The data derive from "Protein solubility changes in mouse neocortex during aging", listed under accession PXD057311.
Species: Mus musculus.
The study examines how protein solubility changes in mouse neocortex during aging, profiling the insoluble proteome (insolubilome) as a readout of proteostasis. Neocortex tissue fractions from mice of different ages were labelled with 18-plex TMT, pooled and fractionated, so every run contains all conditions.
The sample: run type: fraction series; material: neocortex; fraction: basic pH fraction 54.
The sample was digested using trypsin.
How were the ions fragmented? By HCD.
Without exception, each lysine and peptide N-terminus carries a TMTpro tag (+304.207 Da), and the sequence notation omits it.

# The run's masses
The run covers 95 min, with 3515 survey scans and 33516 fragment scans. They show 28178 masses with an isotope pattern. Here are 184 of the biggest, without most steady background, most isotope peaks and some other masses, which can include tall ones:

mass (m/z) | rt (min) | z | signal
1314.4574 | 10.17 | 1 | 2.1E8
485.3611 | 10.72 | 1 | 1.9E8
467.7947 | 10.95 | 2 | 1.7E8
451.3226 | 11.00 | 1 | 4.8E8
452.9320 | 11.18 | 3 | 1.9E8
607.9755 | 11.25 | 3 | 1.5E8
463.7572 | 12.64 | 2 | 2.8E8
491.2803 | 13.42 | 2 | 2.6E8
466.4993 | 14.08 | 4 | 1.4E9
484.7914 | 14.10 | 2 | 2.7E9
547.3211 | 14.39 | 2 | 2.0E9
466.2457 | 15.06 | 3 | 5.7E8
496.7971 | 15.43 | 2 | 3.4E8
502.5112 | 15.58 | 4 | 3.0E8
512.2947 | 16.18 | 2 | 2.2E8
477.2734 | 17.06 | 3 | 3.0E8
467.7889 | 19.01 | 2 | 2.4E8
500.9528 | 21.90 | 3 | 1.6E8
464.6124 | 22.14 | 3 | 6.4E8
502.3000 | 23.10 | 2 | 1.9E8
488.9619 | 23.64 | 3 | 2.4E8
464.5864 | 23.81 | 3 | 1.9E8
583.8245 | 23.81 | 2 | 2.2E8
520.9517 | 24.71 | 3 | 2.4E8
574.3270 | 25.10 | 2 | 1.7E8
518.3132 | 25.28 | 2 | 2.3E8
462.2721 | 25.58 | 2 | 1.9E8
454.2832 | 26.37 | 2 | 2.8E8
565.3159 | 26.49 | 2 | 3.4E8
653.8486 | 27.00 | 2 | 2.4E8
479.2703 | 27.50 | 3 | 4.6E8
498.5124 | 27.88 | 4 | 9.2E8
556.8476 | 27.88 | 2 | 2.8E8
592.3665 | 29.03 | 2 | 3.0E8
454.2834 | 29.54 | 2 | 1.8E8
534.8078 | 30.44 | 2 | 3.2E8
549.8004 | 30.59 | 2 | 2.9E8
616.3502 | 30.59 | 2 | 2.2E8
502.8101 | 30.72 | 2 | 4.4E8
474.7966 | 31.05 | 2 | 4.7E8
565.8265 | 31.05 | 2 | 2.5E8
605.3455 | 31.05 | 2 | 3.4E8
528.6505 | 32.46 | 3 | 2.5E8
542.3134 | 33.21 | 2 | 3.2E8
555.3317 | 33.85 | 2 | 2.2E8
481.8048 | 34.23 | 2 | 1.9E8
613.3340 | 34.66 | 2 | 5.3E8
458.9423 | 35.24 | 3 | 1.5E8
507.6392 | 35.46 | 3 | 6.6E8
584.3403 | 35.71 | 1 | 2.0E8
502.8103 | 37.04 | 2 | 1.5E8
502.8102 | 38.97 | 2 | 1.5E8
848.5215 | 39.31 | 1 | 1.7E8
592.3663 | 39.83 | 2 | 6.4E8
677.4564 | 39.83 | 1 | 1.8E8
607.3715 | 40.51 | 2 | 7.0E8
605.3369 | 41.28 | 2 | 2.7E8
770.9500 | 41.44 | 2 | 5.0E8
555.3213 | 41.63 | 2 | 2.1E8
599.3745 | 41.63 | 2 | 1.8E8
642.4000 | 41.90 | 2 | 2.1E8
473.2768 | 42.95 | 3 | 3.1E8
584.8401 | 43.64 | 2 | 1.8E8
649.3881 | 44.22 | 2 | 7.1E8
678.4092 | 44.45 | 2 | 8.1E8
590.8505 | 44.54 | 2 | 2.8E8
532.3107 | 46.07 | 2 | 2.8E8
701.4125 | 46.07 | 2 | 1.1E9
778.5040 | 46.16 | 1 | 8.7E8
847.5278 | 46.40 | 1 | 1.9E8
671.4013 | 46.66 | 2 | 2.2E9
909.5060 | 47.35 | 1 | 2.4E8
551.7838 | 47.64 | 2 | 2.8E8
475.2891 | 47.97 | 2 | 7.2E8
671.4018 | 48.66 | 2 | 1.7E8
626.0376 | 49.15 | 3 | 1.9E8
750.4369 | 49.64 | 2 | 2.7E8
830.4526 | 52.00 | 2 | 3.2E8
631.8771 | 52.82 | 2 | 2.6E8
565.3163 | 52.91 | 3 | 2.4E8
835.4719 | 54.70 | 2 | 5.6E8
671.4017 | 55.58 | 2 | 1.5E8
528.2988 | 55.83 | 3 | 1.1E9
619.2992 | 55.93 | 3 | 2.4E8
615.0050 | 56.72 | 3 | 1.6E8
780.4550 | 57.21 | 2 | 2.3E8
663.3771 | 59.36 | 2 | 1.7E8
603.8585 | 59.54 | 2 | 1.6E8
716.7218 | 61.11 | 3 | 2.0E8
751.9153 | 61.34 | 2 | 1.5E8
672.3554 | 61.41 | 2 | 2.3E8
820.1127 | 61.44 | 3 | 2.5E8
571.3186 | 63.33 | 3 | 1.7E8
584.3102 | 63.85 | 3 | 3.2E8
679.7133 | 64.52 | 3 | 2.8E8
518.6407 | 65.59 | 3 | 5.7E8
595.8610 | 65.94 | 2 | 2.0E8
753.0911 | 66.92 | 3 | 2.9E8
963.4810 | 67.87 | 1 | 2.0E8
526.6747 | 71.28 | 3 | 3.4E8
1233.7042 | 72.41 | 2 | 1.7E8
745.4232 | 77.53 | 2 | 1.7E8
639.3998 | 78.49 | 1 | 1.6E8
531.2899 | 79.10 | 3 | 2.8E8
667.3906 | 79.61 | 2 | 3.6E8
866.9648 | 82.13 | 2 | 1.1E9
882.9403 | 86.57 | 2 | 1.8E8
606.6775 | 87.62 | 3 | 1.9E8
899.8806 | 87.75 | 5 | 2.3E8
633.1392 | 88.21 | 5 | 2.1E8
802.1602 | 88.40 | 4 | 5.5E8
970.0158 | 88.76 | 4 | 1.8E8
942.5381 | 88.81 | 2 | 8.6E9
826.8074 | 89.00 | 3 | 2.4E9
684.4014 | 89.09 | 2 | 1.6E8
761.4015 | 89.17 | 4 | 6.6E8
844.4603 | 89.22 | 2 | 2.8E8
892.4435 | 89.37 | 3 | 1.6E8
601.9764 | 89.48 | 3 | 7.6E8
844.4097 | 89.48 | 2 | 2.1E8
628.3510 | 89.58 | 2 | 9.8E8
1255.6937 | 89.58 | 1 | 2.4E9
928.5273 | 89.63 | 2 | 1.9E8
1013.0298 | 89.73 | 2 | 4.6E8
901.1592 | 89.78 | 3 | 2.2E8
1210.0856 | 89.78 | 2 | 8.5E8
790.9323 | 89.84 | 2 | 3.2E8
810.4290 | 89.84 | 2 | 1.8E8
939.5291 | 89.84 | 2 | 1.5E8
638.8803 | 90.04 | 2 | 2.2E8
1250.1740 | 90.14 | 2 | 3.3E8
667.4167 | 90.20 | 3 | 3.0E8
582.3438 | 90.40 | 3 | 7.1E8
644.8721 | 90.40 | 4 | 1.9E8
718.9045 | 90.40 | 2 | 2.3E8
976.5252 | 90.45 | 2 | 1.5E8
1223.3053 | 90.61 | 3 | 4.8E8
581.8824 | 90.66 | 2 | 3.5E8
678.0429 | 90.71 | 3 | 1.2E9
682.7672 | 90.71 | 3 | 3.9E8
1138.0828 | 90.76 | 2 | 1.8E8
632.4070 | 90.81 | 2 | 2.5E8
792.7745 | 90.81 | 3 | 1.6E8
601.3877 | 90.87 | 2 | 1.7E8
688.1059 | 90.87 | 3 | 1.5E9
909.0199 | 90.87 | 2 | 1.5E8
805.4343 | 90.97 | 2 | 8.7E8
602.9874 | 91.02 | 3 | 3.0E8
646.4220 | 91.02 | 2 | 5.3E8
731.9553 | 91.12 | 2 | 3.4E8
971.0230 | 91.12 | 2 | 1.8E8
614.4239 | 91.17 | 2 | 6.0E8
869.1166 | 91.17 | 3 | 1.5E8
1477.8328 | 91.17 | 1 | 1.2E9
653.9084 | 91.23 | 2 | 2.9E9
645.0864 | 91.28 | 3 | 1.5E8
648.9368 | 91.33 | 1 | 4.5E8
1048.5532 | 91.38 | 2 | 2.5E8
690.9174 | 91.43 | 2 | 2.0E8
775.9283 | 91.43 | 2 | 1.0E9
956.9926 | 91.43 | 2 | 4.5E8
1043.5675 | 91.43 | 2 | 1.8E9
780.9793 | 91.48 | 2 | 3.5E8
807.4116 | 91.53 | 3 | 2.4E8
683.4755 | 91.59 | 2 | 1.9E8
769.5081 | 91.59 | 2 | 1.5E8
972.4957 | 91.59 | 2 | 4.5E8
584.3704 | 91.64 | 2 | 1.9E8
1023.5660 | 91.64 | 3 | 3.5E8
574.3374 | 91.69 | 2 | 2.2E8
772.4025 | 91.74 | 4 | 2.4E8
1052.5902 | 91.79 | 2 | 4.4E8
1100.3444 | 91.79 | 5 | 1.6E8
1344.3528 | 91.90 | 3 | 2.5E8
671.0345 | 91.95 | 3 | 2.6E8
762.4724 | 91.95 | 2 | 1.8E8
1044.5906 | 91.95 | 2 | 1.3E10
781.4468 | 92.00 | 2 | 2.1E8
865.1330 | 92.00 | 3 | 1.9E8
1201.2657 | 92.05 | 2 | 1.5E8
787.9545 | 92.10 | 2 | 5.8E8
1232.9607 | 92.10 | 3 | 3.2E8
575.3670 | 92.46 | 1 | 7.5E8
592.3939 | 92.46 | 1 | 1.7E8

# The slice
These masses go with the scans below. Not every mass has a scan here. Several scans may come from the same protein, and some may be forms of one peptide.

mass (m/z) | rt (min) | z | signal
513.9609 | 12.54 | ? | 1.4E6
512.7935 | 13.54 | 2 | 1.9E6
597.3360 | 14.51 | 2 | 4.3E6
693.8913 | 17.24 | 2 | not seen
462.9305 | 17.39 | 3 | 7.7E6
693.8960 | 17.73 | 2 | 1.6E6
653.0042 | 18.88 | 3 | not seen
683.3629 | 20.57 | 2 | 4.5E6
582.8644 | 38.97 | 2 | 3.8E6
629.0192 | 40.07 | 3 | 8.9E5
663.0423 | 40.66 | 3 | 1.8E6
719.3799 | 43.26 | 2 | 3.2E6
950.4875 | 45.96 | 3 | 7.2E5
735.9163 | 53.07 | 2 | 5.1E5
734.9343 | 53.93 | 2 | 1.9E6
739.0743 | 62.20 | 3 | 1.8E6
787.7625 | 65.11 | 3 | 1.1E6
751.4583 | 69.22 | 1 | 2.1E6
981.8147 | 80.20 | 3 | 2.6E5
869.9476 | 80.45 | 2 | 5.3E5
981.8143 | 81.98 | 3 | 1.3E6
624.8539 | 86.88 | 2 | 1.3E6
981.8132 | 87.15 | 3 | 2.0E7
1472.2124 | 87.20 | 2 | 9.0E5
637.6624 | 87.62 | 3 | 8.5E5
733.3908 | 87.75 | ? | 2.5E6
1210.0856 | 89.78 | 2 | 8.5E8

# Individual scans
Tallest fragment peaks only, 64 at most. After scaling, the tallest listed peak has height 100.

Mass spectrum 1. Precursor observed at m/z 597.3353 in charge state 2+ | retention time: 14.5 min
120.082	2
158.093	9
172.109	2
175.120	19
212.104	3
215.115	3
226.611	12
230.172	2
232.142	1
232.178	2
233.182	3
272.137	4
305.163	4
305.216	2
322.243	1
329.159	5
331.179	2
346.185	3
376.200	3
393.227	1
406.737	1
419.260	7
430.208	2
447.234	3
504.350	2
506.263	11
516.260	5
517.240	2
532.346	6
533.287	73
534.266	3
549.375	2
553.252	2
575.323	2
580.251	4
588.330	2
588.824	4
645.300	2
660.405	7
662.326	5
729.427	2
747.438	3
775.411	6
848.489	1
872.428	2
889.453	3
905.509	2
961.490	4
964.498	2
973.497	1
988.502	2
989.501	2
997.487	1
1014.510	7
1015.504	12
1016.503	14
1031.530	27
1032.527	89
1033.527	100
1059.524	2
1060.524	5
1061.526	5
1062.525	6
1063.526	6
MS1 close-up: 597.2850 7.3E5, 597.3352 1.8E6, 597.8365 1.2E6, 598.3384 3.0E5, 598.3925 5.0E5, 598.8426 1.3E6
Ions assigned: 175.120 [y1]; 232.142 [y2]; 346.185 [y4]; 447.234 [y5]; 534.266 [y6]; 662.326 [y7]; 775.411 [y8]; 419.260 [b1]; 532.346 [b2]; 660.405 [b3]; 747.438 [b4]; 848.489 [b5]; 905.509 [b6]; 158.093 [y1-NH3]; 215.115 [y2-NH3]; 272.137 [y3-NH3]; 329.159 [y4-NH3]; 430.208 [y5-NH3]; 516.260 [y6-H2O]; 517.240 [y6-NH3]; 645.300 [y7-NH3]; 729.427 [b4-H2O]; 504.350 [a2]; 588.330 [prec-H2O^2+]; 588.824 [prec-NH3^2+]; 305.216 [whole tag]
Sequences that fit:
1) NLQSTGGGR - 0.99

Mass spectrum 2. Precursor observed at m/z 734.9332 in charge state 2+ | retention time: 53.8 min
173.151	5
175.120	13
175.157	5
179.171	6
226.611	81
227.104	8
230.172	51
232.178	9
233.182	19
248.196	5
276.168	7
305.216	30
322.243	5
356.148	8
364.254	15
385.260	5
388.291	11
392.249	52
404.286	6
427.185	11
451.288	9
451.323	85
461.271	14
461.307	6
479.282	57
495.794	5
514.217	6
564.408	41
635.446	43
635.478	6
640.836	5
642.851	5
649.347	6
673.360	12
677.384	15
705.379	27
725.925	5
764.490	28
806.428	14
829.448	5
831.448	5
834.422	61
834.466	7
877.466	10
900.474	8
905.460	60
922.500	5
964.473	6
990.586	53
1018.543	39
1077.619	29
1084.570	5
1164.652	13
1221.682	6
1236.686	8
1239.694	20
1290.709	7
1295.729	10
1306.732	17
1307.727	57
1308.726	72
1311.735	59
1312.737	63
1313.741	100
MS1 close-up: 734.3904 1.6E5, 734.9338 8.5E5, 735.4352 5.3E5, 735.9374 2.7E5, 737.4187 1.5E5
Ions assigned: 451.323 [y1]; 564.408 [y2]; 635.446 [y3]; 764.490 [y4]; 990.586 [y6]; 495.794 [y6^2+]; 1077.619 [y7]; 392.249 [b1]; 479.282 [b2]; 705.379 [b4]; 834.422 [b5]; 905.460 [b6]; 1018.543 [b7]; 461.271 [b2-H2O]; 364.254 [a1]; 451.288 [a2]; 677.384 [a4]; 806.428 [a5]; 877.466 [a6]; 725.925 [prec-H2O^2+]; 227.104 [PE internal]; 356.148 [PEE internal]; 427.185 [PEEA internal]; 305.216 [whole tag]
Sequences that fit:
1) SSPEEALK - 0.99

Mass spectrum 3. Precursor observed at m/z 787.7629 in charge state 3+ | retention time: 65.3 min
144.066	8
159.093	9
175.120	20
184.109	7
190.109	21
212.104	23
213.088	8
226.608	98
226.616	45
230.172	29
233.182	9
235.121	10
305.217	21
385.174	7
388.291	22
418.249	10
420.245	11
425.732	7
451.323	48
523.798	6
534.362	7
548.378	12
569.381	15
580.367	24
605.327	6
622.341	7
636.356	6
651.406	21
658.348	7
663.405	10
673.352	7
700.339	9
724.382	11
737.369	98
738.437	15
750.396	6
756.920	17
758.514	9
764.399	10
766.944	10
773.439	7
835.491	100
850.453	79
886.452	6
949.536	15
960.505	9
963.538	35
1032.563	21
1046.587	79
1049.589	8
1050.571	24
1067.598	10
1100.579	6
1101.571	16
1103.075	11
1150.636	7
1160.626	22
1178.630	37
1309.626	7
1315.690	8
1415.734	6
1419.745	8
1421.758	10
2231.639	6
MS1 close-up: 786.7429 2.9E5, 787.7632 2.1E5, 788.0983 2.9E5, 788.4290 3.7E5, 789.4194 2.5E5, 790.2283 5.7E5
Ions assigned: 451.323 [y1]; 580.367 [y2]; 651.406 [y3]; 738.437 [y4]; 835.491 [y5]; 418.249 [y5^2+]; 949.536 [y6]; 1046.587 [y7]; 523.798 [y7^2+]; 420.245 [b1]; 622.341 [b3]; 737.369 [b4]; 850.453 [b5]; 963.538 [b6]; 1050.571 [b7]; 1178.630 [b8]; 1315.690 [b9]; 658.348 [b9^2+]; 1032.563 [b7-H2O]; 1160.626 [b8-H2O]; 1150.636 [a8]; 184.109 [PN-CO internal]; 212.104 [PN internal]; 235.121 [HP internal]; 385.174 [PSAE internal]; 305.217 [whole tag]
Sequences that fit:
1) DTTDIISQHPNPSAEK - 0.99

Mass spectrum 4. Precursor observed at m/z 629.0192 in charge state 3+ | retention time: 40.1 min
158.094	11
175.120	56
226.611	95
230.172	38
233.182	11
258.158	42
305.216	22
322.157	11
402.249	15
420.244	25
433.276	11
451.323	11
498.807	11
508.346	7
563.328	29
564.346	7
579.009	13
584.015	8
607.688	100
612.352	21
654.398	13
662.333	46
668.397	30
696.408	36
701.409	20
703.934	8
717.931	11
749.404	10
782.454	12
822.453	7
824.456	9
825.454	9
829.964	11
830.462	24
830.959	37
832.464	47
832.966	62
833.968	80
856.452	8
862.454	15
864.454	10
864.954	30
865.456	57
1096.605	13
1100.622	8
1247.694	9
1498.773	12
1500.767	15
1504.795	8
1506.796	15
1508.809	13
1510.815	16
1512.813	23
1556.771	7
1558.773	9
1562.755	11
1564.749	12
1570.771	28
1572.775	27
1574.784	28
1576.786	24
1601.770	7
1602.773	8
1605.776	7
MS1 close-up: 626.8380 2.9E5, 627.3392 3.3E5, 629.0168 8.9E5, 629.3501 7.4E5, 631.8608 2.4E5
Ions assigned: 175.120 [y1]; 322.157 [y2]; 420.244 [b1]; 498.807 [b4^2+]; 563.328 [b5^2+]; 668.397 [b7^2+]; 717.931 [b8^2+]; 782.454 [b9^2+]; 158.094 [y1-NH3]; 258.158 [y2-CH4SO]; 696.408 [y6-CH4SO]; 825.454 [y7-CH4SO]; 607.688 [prec-CH4SO^3+]; 305.216 [whole tag]
Sequences that fit:
1) DGSKEPIVEM(+15.99)R - 0.90

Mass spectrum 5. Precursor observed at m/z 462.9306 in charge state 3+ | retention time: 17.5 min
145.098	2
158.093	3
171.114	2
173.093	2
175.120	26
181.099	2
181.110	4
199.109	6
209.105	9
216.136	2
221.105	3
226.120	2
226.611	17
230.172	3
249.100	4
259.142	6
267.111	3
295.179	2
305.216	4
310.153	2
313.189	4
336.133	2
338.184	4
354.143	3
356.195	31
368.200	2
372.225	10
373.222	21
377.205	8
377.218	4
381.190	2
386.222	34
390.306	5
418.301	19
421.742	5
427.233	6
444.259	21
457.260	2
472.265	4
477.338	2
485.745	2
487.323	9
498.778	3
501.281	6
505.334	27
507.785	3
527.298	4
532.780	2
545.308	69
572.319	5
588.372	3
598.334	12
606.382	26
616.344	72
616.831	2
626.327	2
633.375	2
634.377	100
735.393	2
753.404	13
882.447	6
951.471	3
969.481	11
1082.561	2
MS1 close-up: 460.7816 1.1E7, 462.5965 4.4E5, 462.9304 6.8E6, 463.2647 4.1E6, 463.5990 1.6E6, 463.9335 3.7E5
Ions assigned: 175.120 [y1]; 373.222 [y3]; 444.259 [y4]; 545.308 [y5]; 616.344 [y6]; 753.404 [y7]; 377.205 [y7^2+]; 882.447 [y8]; 969.481 [y9]; 418.301 [b1]; 505.334 [b2]; 634.377 [b3]; 386.222 [b4^2+]; 421.742 [b5^2+]; 472.265 [b6^2+]; 507.785 [b7^2+]; 158.093 [y1-NH3]; 259.142 [y2-NH3]; 356.195 [y3-NH3]; 427.233 [y4-NH3]; 527.298 [y5-H2O]; 598.334 [y6-H2O]; 735.393 [y7-H2O]; 368.200 [y7-H2O^2+]; 951.471 [y9-H2O]; 487.323 [b2-H2O]; 377.218 [b4-H2O^2+]; 498.778 [b7-H2O^2+]; 390.306 [a1]; 477.338 [a2]; 606.382 [a3]; 145.098 [AT-CO internal]; 171.114 [PT-CO internal]; 173.093 [AT internal]; 181.099 [PT-H2O internal]; 181.110 [HA-CO internal]; 199.109 [PT internal]; 209.105 [HA internal]; 249.100 [EH-H2O internal]; 267.111 [EH internal]; 310.153 [HAT internal]; 336.133 [SEH-H2O internal]; 354.143 [SEH internal]; 381.190 [HATA internal]; 305.216 [whole tag]
Sequences that fit:
1) LSEHATAPTR - 0.99

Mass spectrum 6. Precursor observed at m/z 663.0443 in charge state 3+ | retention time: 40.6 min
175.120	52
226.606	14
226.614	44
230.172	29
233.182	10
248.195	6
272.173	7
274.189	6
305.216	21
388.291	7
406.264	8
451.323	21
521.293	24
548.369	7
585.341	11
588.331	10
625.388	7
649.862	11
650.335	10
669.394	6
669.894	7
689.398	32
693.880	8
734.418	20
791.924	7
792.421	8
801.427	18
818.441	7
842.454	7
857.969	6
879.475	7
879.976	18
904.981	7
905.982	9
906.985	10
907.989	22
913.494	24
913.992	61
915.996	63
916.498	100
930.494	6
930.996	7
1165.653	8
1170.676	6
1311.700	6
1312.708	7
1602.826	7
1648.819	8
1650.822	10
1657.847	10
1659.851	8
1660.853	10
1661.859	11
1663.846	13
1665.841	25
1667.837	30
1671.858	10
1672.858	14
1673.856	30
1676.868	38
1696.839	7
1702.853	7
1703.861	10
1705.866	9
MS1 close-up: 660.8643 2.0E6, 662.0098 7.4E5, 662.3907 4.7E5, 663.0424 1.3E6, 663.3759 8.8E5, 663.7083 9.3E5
Ions assigned: 175.120 [y1]; 274.189 [y2]; 689.398 [y6]; 818.441 [y7]; 669.394 [y9^2+]; 406.264 [b1]; 521.293 [b2]; 650.335 [b3]; 585.341 [b5^2+]; 649.862 [b6^2+]; 791.924 [b9-H2O^2+]; 305.216 [whole tag]; 669.894 [y9^2+ isotope]; 792.421 [b9-H2O^2+ isotope]
Sequences that fit:
1) TDESKESQSLVR - 0.99

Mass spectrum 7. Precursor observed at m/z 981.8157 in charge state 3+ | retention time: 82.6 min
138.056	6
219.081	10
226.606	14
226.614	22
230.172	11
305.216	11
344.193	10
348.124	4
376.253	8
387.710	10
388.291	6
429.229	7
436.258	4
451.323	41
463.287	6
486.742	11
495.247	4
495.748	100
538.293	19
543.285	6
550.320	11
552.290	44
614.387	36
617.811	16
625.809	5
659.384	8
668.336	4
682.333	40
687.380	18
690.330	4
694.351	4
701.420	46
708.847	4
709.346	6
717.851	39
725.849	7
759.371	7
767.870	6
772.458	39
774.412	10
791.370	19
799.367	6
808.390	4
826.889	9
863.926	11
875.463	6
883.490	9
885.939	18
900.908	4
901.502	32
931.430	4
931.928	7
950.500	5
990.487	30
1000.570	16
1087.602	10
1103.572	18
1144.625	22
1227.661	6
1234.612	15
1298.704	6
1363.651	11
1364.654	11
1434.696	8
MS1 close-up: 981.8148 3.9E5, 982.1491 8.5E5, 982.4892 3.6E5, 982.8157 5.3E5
Ions assigned: 451.323 [y1]; 614.387 [y2]; 701.420 [y3]; 772.458 [y4]; 901.502 [y5]; 1000.570 [y6]; 1087.602 [y7]; 1144.625 [y8]; 376.253 [b1]; 463.287 [b2]; 550.320 [b3]; 687.380 [b4]; 344.193 [b4^2+]; 774.412 [b5]; 387.710 [b5^2+]; 875.463 [b6]; 990.487 [b7]; 495.748 [b7^2+]; 1103.572 [b8]; 552.290 [b8^2+]; 1234.612 [b9]; 617.811 [b9^2+]; 1363.651 [b10]; 682.333 [b10^2+]; 1434.696 [b11]; 717.851 [b11^2+]; 791.370 [b12^2+]; 826.889 [b13^2+]; 883.490 [y5-H2O]; 1227.661 [y9-CH4SO]; 1298.704 [y10-CH4SO]; 429.229 [b6-H2O^2+]; 486.742 [b7-H2O^2+]; 543.285 [b8-H2O^2+]; 708.847 [b11-H2O^2+]; 659.384 [a4]; 219.081 [AM(+15.99) internal]; 348.124 [EAM(+15.99) internal]; 305.216 [whole tag]; 709.346 [b11-H2O^2+ isotope]; 1364.654 [b10 isotope]
Sequences that fit:
1) ASSHSTDLMEAM(+15.99)AM(+15.99)GSVEASYK - 0.99

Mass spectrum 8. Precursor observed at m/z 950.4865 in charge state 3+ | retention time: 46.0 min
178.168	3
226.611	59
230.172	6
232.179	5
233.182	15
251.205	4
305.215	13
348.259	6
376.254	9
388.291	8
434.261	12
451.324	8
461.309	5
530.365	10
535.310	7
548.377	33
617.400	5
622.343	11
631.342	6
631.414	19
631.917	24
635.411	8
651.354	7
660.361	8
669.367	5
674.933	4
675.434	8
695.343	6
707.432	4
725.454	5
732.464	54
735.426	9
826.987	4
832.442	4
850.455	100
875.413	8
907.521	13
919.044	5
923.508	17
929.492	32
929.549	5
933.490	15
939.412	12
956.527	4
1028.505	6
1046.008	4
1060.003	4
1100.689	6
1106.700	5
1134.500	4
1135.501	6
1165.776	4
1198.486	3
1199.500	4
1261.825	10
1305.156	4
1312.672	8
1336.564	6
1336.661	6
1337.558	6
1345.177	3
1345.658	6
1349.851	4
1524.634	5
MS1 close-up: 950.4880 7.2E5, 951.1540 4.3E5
Ions assigned: 451.324 [y1]; 548.377 [y2]; 635.411 [y3]; 732.464 [y4]; 1261.825 [y6]; 631.414 [y6^2+]; 674.933 [y7^2+]; 725.454 [y8^2+]; 376.254 [b1]; 695.343 [b4]; 939.412 [b6]; 1198.486 [b9]; 530.365 [y2-H2O]; 617.400 [y3-H2O]; 631.342 [b4-CH4SO]; 875.413 [b6-CH4SO]; 1134.500 [b9-CH4SO]; 1336.564 [b11-CH4SO]; 1524.634 [b13-CH4SO]; 348.259 [a1]; 305.215 [whole tag]; 631.917 [y6^2+ isotope]; 1135.501 [b9-CH4SO isotope]; 1199.500 [b9 isotope]; 1337.558 [b11-CH4SO isotope]
Sequences that fit:
1) AM(+15.99)GDEDSGDSDTSPKPSPK - 0.99

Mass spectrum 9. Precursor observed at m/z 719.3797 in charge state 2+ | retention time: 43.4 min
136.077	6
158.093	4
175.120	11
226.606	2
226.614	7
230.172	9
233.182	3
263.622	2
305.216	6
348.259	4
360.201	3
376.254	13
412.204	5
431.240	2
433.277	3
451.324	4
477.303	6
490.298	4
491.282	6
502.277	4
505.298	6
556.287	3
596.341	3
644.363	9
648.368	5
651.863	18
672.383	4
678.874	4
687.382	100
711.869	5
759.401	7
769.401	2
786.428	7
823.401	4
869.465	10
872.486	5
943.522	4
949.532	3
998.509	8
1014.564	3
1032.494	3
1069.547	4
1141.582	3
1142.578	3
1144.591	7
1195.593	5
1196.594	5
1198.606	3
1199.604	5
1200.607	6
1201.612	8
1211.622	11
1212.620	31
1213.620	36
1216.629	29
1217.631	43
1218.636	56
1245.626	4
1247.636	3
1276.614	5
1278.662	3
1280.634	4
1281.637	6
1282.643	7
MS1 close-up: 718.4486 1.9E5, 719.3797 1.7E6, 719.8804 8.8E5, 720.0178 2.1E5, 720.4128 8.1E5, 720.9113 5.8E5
Ions assigned: 175.120 [y1]; 360.201 [y3]; 431.240 [y4]; 502.277 [y5]; 672.383 [y7]; 786.428 [y8]; 376.254 [b1]; 505.298 [b2]; 823.401 [b5]; 158.093 [y1-NH3]; 769.401 [y8-NH3]; 869.465 [y9-CH4SO]; 998.509 [y10-CH4SO]; 759.401 [b5-CH4SO]; 872.486 [b6-CH4SO]; 943.522 [b7-CH4SO]; 1014.564 [b8-CH4SO]; 1245.626 [b10-H2O]; 348.259 [a1]; 477.303 [a2]; 687.382 [prec-CH4SO^2+]; 305.216 [whole tag]
Sequences that fit:
1) AEM(+15.99)NGLAAQGR - 0.90

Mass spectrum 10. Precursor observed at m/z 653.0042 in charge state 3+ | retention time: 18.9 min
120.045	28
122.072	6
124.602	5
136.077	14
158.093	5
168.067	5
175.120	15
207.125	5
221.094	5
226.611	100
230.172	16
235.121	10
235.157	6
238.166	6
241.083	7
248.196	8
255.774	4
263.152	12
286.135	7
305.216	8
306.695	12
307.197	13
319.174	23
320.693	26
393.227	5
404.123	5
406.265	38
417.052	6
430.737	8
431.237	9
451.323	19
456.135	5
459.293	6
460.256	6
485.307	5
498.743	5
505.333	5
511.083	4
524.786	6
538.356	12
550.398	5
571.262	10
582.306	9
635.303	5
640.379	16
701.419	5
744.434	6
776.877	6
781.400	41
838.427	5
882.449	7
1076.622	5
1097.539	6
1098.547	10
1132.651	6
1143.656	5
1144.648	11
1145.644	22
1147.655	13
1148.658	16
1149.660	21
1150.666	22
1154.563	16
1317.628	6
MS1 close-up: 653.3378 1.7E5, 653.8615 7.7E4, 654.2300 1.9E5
Ions assigned: 175.120 [y1]; 319.174 [y3]; 571.262 [y5]; 286.135 [y5^2+]; 781.400 [y7]; 882.449 [y8]; 1097.539 [y10]; 1154.563 [y11]; 1317.628 [y12]; 406.265 [b1]; 640.379 [b3]; 320.693 [b3^2+]; 430.737 [b5^2+]; 158.093 [y1-NH3]; 485.307 [b2-H2O]; 136.077 [imm Y]; 305.216 [whole tag]
Sequences that fit:
1) TPHYGSQTPLHDGSR - 0.99

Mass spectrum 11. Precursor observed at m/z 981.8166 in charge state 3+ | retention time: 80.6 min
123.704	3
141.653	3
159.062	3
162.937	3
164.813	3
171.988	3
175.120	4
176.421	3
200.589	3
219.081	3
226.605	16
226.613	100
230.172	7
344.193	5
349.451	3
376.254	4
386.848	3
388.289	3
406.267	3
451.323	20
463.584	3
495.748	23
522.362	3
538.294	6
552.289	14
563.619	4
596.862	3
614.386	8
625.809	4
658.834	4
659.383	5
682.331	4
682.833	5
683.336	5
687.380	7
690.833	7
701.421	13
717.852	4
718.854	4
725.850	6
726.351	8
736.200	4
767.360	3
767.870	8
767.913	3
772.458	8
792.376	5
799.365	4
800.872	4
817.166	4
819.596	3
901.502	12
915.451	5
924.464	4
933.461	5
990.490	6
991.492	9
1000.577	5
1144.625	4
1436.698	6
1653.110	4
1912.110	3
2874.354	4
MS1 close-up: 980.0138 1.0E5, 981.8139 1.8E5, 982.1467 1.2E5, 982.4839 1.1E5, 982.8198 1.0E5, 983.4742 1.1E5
Same precursor as scan 7, but 2 min earlier. A modification may sit on another residue here, which would move the fragments between the two sites. The peaks in common include that scan's b8^2+, y1, y2, y3, y4, y5, y6 and y8.
Ions assigned: 451.323 [y1]; 614.386 [y2]; 701.421 [y3]; 772.458 [y4]; 901.502 [y5]; 1000.577 [y6]; 1144.625 [y8]; 376.254 [b1]; 687.380 [b4]; 344.193 [b4^2+]; 990.490 [b7]; 495.748 [b7^2+]; 552.289 [b8^2+]; 625.809 [b9^2+]; 725.850 [b11^2+]; 799.365 [b12^2+]; 659.383 [a4]; 726.351 [b11^2+ isotope]
Sequences that fit:
1) ASSHSTDLM(+15.99)EAM(+15.99)AMGSVEASYK - 0.90
2) ASSHSTDLM(+15.99)EAMAM(+15.99)GSVEASYK - 0.05
Positional isomers that this scan does not fully resolve.

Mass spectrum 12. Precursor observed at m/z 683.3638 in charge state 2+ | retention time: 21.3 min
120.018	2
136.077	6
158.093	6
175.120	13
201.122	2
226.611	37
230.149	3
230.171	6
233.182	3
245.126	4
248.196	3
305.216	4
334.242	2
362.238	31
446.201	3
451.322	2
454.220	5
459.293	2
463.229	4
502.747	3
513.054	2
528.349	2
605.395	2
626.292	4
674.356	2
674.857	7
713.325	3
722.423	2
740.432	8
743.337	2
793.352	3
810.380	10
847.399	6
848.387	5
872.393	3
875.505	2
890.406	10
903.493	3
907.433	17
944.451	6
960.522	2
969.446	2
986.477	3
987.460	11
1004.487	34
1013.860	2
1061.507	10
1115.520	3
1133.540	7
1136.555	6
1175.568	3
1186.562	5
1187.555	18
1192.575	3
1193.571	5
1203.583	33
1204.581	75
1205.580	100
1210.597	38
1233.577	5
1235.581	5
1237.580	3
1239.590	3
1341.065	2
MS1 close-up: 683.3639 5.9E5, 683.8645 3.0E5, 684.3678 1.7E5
Ions assigned: 175.120 [y1]; 463.229 [y5]; 626.292 [y6]; 713.325 [y7]; 810.380 [y8]; 907.433 [y9]; 454.220 [y9^2+]; 1004.487 [y10]; 502.747 [y10^2+]; 362.238 [b1]; 459.293 [b2]; 740.432 [b5]; 903.493 [b6]; 960.522 [b7]; 158.093 [y1-NH3]; 245.126 [y2-NH3]; 446.201 [y5-NH3]; 793.352 [y8-NH3]; 890.406 [y9-NH3]; 986.477 [y10-H2O]; 987.460 [y10-NH3]; 722.423 [b5-H2O]; 334.242 [a1]; 528.349 [a3]; 875.505 [a6]; 674.356 [prec-H2O^2+]; 136.077 [imm Y]; 305.216 [whole tag]
Sequences that fit:
1) GPPPSYGGSSR - 0.99

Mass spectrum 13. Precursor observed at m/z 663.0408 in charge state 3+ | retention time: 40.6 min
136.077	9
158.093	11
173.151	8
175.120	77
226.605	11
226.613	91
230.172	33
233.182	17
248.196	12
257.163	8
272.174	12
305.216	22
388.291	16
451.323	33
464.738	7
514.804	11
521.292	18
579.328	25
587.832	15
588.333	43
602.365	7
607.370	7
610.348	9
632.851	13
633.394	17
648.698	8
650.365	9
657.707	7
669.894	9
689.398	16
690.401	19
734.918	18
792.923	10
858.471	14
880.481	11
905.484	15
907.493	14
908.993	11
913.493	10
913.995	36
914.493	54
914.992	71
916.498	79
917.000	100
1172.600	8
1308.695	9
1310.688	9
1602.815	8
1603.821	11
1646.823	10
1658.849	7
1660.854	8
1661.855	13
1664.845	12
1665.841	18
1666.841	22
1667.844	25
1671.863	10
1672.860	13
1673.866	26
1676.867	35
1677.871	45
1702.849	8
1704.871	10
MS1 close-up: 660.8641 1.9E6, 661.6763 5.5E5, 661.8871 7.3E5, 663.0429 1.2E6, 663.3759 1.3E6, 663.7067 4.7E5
Same precursor as scan 6 and at about the same time. The peaks in common include that scan's b2, y1 and y6.
Ions assigned: 175.120 [y1]; 602.365 [y5]; 689.398 [y6]; 521.292 [b2]; 158.093 [y1-NH3]; 257.163 [y2-NH3]; 305.216 [whole tag]
Sequences that fit:
1) TDESKESQSLVR - 0.90

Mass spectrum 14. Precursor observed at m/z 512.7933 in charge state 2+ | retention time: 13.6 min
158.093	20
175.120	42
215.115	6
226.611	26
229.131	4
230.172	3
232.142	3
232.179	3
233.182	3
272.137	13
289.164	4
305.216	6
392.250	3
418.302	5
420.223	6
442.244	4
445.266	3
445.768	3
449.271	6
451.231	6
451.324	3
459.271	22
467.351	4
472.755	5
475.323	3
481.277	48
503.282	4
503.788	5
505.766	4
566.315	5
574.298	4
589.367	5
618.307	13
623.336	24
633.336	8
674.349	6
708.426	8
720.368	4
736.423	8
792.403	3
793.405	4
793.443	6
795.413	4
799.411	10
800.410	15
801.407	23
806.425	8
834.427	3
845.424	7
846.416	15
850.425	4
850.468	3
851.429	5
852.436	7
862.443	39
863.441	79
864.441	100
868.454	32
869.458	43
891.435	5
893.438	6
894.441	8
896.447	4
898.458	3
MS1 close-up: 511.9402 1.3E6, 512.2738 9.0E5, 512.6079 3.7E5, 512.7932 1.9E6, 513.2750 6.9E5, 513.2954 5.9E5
Ions assigned: 175.120 [y1]; 232.142 [y2]; 289.164 [y3]; 459.271 [y5]; 633.336 [y7]; 392.250 [b1]; 566.315 [b3]; 623.336 [b4]; 736.423 [b5]; 793.443 [b6]; 850.468 [b7]; 158.093 [y1-NH3]; 215.115 [y2-NH3]; 272.137 [y3-NH3]; 442.244 [y5-NH3]; 708.426 [a5]; 503.788 [prec-H2O^2+]; 305.216 [whole tag]
Sequences that fit:
1) SSSGLGGR - 0.99

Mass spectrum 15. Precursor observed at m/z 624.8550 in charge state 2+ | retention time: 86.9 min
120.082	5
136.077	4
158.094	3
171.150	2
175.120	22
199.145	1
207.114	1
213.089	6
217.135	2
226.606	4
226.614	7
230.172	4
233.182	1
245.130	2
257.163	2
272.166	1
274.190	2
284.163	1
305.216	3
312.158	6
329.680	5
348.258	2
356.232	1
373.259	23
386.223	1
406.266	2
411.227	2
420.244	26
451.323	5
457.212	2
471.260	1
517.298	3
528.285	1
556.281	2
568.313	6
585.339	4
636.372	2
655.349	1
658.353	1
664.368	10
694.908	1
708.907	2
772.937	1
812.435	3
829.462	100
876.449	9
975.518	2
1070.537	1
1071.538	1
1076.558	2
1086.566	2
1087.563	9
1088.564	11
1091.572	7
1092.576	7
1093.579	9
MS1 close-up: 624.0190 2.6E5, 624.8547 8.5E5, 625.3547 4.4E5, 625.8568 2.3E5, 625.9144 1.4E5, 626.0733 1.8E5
Ions assigned: 175.120 [y1]; 274.190 [y2]; 373.259 [y3]; 585.339 [y5]; 829.462 [y7]; 420.244 [b1]; 517.298 [b2]; 664.368 [b3]; 876.449 [b5]; 975.518 [b6]; 158.094 [y1-NH3]; 257.163 [y2-NH3]; 356.232 [y3-NH3]; 471.260 [y4-NH3]; 568.313 [y5-NH3]; 812.435 [y7-NH3]; 636.372 [a3]; 171.150 [VV-CO internal]; 199.145 [VV internal]; 213.089 [PD internal]; 217.135 [PF-CO internal]; 245.130 [PF internal]; 312.158 [PDV internal]; 411.227 [PDVV internal]; 457.212 [PFPD internal]; 556.281 [PFPDV internal]; 655.349 [PFPDVV internal]; 120.082 [imm F]; 305.216 [whole tag]
Sequences that fit:
1) DPFPDVVR - 0.99

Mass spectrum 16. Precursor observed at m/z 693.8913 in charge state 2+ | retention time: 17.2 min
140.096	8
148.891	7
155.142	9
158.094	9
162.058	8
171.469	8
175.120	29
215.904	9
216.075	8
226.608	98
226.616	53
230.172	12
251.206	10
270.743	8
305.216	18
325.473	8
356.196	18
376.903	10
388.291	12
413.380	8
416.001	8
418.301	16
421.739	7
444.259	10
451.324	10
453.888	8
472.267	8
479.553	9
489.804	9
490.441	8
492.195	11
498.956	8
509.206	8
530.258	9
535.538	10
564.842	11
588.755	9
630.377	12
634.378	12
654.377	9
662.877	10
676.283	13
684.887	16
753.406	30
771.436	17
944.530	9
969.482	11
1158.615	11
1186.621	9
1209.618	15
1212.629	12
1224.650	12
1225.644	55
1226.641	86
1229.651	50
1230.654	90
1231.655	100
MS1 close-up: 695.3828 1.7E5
Same neutral mass as scan 5, at another charge and at about the same time. Shared peaks include scan 5's b1, b3, b5^2+, b6^2+, y1, y4, y7 and y9.
Ions assigned: 175.120 [y1]; 444.259 [y4]; 753.406 [y7]; 969.482 [y9]; 418.301 [b1]; 634.378 [b3]; 771.436 [b4]; 421.739 [b5^2+]; 472.267 [b6^2+]; 158.094 [y1-NH3]; 356.196 [y3-NH3]; 684.887 [prec-H2O^2+]; 305.216 [whole tag]
Sequences that fit:
1) LSEHATAPTR - 0.98

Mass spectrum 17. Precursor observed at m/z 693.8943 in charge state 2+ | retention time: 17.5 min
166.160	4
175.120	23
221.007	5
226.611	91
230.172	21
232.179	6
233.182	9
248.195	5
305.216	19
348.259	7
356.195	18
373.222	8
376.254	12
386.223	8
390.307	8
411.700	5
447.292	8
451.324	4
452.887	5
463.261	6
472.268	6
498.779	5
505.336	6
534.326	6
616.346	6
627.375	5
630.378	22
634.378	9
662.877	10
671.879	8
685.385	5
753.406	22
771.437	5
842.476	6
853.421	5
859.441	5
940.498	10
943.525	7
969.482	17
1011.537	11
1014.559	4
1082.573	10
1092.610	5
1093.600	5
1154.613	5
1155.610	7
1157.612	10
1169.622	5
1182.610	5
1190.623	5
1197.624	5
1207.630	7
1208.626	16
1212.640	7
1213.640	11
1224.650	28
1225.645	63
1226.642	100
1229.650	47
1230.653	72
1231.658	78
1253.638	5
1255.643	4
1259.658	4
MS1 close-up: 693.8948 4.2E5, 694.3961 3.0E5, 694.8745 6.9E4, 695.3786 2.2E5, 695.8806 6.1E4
The same neutral mass as scan 5, at another charge and at about the same time. Shared peaks include that scan's b2, b3, b6^2+, y1, y3, y6, y7 and y9.
Ions assigned: 175.120 [y1]; 373.222 [y3]; 616.346 [y6]; 753.406 [y7]; 969.482 [y9]; 505.336 [b2]; 634.378 [b3]; 771.437 [b4]; 842.476 [b5]; 943.525 [b6]; 472.268 [b6^2+]; 1014.559 [b7]; 356.195 [y3-NH3]; 463.261 [b6-H2O^2+]; 498.779 [b7-H2O^2+]; 1093.600 [b8-H2O]; 390.307 [a1]; 685.385 [prec-NH3^2+]; 305.216 [whole tag]
Sequences that fit:
1) LSEHATAPTR - 0.99

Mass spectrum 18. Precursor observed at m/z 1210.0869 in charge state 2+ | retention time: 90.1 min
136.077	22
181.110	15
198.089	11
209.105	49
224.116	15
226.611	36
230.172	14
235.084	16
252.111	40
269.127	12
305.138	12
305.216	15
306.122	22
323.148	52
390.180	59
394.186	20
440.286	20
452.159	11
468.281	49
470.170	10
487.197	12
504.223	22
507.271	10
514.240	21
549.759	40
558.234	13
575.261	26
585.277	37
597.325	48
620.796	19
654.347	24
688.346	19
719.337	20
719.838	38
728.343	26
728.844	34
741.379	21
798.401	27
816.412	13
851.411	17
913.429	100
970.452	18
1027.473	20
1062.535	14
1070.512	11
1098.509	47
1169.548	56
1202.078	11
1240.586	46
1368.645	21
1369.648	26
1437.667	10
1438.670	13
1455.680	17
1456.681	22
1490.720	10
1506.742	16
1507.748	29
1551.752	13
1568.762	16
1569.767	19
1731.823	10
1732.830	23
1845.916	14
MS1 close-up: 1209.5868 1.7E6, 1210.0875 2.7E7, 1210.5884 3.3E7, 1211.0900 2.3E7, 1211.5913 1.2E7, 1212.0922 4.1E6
Ions assigned: 390.180 [y3]; 504.223 [y4]; 575.261 [y5]; 688.346 [y6]; 851.411 [y7]; 1506.742 [y15]; 468.281 [b1]; 597.325 [b2]; 654.347 [b3]; 741.379 [b4]; 798.401 [b5]; 913.429 [b6]; 970.452 [b7]; 1027.473 [b8]; 1098.509 [b9]; 1169.548 [b10]; 1240.586 [b11]; 1368.645 [b12]; 1455.680 [b13]; 1568.762 [b14]; 1731.823 [b15]; 487.197 [y4-NH3]; 558.234 [y5-NH3]; 1437.667 [b13-H2O]; 440.286 [a1]; 1070.512 [a9]; 181.110 [HA-CO internal]; 209.105 [HA internal]; 224.116 [NH-CO internal]; 252.111 [NH internal]; 323.148 [ANH internal]; 394.186 [ANHA internal]; 136.077 [imm Y]; 305.216 [whole tag]; 1369.648 [b12 isotope]; 1438.670 [b13-H2O isotope]; 1456.681 [b13 isotope]; 1569.767 [b14 isotope]
Sequences that fit:
1) YEGSGDGGAAAQSLYIANHAY - 0.99

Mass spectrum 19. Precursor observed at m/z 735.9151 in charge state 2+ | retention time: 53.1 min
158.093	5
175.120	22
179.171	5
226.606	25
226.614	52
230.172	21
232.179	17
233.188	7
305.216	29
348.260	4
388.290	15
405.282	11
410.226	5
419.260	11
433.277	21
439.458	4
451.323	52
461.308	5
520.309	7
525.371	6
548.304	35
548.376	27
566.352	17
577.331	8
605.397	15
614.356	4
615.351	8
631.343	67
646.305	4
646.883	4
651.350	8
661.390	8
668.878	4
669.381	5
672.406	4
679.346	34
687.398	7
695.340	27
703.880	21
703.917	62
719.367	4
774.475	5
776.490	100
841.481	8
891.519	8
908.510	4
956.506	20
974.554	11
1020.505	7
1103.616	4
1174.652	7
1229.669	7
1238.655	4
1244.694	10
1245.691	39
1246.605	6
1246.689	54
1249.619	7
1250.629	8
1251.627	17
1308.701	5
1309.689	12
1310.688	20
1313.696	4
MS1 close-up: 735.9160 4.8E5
Ions assigned: 451.323 [y1]; 566.352 [y2]; 776.490 [y4]; 891.519 [y5]; 433.277 [b1]; 695.340 [b3]; 1020.505 [b6]; 974.554 [y6-CH4SO]; 631.343 [b3-CH4SO]; 841.481 [b5-CH4SO]; 956.506 [b6-CH4SO]; 405.282 [a1]; 703.917 [prec-CH4SO^2+]; 305.216 [whole tag]
Sequences that fit:
1) QM(+15.99)DPLDK - 0.99

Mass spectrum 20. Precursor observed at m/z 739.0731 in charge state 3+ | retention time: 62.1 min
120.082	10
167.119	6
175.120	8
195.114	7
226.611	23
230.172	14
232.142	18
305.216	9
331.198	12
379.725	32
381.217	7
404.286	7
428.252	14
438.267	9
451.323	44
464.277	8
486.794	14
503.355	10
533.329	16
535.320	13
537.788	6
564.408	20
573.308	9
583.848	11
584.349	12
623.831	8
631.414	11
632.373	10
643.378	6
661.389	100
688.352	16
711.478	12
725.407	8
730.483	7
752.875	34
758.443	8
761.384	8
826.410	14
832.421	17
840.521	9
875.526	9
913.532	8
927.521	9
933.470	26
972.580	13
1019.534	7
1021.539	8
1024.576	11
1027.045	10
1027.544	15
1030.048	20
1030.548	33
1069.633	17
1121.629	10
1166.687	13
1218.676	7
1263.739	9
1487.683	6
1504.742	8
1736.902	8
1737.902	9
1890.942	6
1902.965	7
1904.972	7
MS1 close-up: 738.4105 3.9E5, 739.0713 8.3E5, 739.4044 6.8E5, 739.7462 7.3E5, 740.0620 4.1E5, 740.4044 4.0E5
Ions assigned: 451.323 [y1]; 564.408 [y2]; 711.478 [y3]; 840.521 [y4]; 381.217 [b4^2+]; 537.788 [b8^2+]; 573.308 [b9^2+]; 623.831 [b10^2+]; 688.352 [b11^2+]; 1504.742 [b12]; 752.875 [b12^2+]; 826.410 [b13^2+]; 120.082 [imm F]; 305.216 [whole tag]
Sequences that fit:
1) GQRDNAGAATEEFIK - 0.99

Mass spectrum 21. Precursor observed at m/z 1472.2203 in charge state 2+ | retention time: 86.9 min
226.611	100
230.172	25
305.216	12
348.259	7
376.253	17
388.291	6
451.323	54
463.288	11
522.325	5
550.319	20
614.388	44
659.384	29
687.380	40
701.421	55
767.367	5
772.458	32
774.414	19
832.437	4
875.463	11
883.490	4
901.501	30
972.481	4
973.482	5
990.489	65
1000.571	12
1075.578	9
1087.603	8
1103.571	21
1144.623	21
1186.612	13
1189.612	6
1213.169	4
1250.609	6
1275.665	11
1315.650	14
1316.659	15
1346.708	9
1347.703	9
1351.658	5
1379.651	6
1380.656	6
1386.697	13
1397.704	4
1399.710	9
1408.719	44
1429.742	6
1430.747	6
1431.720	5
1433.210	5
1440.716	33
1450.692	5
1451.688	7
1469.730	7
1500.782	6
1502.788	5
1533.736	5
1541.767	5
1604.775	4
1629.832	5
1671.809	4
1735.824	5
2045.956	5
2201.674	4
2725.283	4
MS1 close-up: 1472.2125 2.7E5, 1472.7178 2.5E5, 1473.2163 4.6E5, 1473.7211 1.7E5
Same neutral mass as scan 7, at another charge, but 4 min later. A modification may sit on another residue here, which would move the fragments between the two sites. Recurring here: scan 7's y1, y2, y3, y4, y5, y6, y7 and y8.
Ions assigned: 451.323 [y1]; 614.388 [y2]; 701.421 [y3]; 772.458 [y4]; 901.501 [y5]; 1000.571 [y6]; 1087.603 [y7]; 1144.623 [y8]; 1275.665 [y9]; 1346.708 [y10]; 376.253 [b1]; 463.288 [b2]; 550.319 [b3]; 687.380 [b4]; 774.414 [b5]; 875.463 [b6]; 990.489 [b7]; 1103.571 [b8]; 1250.609 [b9]; 1379.651 [b10]; 1450.692 [b11]; 883.490 [y5-H2O]; 1429.742 [y11-CH4SO]; 1500.782 [y12-CH4SO]; 1629.832 [y13-CH4SO]; 972.481 [b7-H2O]; 1186.612 [b9-CH4SO]; 1315.650 [b10-CH4SO]; 1386.697 [b11-CH4SO]; 1533.736 [b12-CH4SO]; 1604.775 [b13-CH4SO]; 348.259 [a1]; 522.325 [a3]; 659.384 [a4]; 1075.578 [a8]; 1351.658 [a10]; 305.216 [whole tag]; 973.482 [b7-H2O isotope]; 1316.659 [b10-CH4SO isotope]; 1347.703 [y10 isotope]; 1380.656 [b10 isotope]; 1430.747 [y11-CH4SO isotope]; 1451.688 [b11 isotope]
Sequences that fit:
1) ASSHSTDLM(+15.99)EAM(+15.99)AMGSVEASYK - 0.99

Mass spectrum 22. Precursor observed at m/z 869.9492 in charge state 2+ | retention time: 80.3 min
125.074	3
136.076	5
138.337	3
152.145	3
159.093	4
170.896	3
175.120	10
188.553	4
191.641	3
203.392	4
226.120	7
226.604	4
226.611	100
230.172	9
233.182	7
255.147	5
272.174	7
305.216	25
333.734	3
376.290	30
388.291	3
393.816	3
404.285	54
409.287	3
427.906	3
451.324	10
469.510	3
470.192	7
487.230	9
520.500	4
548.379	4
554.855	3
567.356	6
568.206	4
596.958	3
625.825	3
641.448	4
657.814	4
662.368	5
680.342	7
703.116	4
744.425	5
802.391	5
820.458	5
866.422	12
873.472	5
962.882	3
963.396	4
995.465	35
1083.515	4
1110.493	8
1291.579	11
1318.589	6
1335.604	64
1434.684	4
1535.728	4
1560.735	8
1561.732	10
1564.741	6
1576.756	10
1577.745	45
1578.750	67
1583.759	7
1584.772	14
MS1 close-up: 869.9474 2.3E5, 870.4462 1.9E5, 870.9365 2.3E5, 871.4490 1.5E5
Ions assigned: 175.120 [y1]; 272.174 [y2]; 680.342 [y6]; 866.422 [y7]; 995.465 [y8]; 1110.493 [y9]; 1335.604 [y11]; 404.285 [b1]; 744.425 [b4]; 873.472 [b5]; 255.147 [y2-NH3]; 1318.589 [y11-NH3]; 376.290 [a1]; 470.192 [PQDE internal]; 136.076 [imm Y]; 159.093 [imm W]; 305.216 [whole tag]
Sequences that fit:
1) VPQDEWSGYTPR - 0.99

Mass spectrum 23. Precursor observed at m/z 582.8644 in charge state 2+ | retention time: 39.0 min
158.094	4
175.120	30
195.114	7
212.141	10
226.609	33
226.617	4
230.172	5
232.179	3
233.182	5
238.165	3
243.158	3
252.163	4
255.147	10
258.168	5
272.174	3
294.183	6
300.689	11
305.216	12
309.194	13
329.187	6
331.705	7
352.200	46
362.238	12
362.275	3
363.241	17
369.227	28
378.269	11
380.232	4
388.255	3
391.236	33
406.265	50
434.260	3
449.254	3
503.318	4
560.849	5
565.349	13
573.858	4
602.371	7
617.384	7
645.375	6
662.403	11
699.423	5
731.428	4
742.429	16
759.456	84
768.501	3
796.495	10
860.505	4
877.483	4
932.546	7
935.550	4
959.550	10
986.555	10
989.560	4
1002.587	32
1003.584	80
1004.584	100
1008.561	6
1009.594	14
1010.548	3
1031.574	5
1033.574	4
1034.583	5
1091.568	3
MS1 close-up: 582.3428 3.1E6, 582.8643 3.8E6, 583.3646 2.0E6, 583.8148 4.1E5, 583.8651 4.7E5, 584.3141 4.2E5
Ions assigned: 175.120 [y1]; 272.174 [y2]; 369.227 [y3]; 565.349 [y5]; 662.403 [y6]; 331.705 [y6^2+]; 759.456 [y7]; 380.232 [y7^2+]; 406.265 [b1]; 503.318 [b2]; 796.495 [b5]; 158.094 [y1-NH3]; 255.147 [y2-NH3]; 352.200 [y3-NH3]; 645.375 [y6-NH3]; 742.429 [y7-NH3]; 378.269 [a1]; 768.501 [a5]; 573.858 [prec-H2O^2+]; 294.183 [PPV internal]; 391.236 [PPPV internal]; 305.216 [whole tag]
Sequences that fit:
1) TPPPVPPR - 0.90

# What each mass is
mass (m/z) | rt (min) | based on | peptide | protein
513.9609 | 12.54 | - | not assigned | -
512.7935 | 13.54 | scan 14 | SSSGLGGR | Rbmx
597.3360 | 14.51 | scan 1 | NLQSTGGGR | Grin1
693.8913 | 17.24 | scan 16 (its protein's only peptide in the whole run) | LSEHATAPTR | Dut (rests on one peptide)
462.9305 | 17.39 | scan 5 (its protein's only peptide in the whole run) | LSEHATAPTR | Dut (rests on one peptide)
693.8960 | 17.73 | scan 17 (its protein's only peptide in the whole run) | LSEHATAPTR | Dut (rests on one peptide)
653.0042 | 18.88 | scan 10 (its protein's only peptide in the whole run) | TPHYGSQTPLHDGSR | Supt5h (rests on one peptide)
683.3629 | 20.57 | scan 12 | GPPPSYGGSSR | Rbmx (or a close relative)
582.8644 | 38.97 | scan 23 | TPPPVPPR | Dlgap1 (or a close relative)
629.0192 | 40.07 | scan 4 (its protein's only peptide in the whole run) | DGSKEPIVEM(+15.99)R | Ncam2 (rests on one peptide)
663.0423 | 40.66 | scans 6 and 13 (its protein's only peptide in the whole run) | TDESKESQSLVR | Man1c1 (rests on one peptide)
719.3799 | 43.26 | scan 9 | AEM(+15.99)NGLAAQGR | Aldoc
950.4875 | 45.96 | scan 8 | AM(+15.99)GDEDSGDSDTSPKPSPK | Dlgap1
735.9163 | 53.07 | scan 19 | QM(+15.99)DPLDK | Dlgap1
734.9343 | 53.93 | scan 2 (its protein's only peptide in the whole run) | SSPEEALK | Ciapin1 (rests on one peptide)
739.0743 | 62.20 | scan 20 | GQRDNAGAATEEFIK | Aldoc
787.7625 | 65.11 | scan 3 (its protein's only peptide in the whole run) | DTTDIISQHPNPSAEK | Tbc1d2b (rests on one peptide)
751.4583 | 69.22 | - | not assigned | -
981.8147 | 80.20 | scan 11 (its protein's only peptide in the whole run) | ASSHSTDLM(+15.99)EAM(+15.99)AMGSVEASYK (site uncertain) | Pkm (rests on one peptide)
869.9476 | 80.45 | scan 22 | VPQDEWSGYTPR | Dlgap1
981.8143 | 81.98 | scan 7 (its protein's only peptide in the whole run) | ASSHSTDLMEAM(+15.99)AM(+15.99)GSVEASYK | Pkm (rests on one peptide)
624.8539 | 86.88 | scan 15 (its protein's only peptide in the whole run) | DPFPDVVR | Mast1 (rests on one peptide)
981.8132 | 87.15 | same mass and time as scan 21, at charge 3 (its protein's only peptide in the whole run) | ASSHSTDLM(+15.99)EAM(+15.99)AMGSVEASYK | Pkm (rests on one peptide)
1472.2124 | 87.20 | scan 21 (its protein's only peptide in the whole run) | ASSHSTDLM(+15.99)EAM(+15.99)AMGSVEASYK | Pkm (rests on one peptide)
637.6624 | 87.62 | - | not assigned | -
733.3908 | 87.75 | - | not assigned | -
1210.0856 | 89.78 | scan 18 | YEGSGDGGAAAQSLYIANHAY | Aldoc

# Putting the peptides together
- Scans 8, 19, 22 and 23: 4 peptides of Disks large-associated protein 1 (Dlgap1, Q9D415). These scans cover residues 326-337, 356-374, 557-564 and 916-922 of its 992 residues. 1 of the peptides could also come from a close relative.
- Scans 9, 18 and 20: 3 peptides of Fructose-bisphosphate aldolase C (Aldoc, P05063). These scans cover residues 316-330 and 332-363 of its 363 residues.
- Scans 12 and 14: 2 peptides of RNA-binding motif protein, X chromosome (Rbmx, Q9WV02). These scans cover residues 173-180 and 299-309 of its 391 residues. 1 of the peptides could also come from a close relative.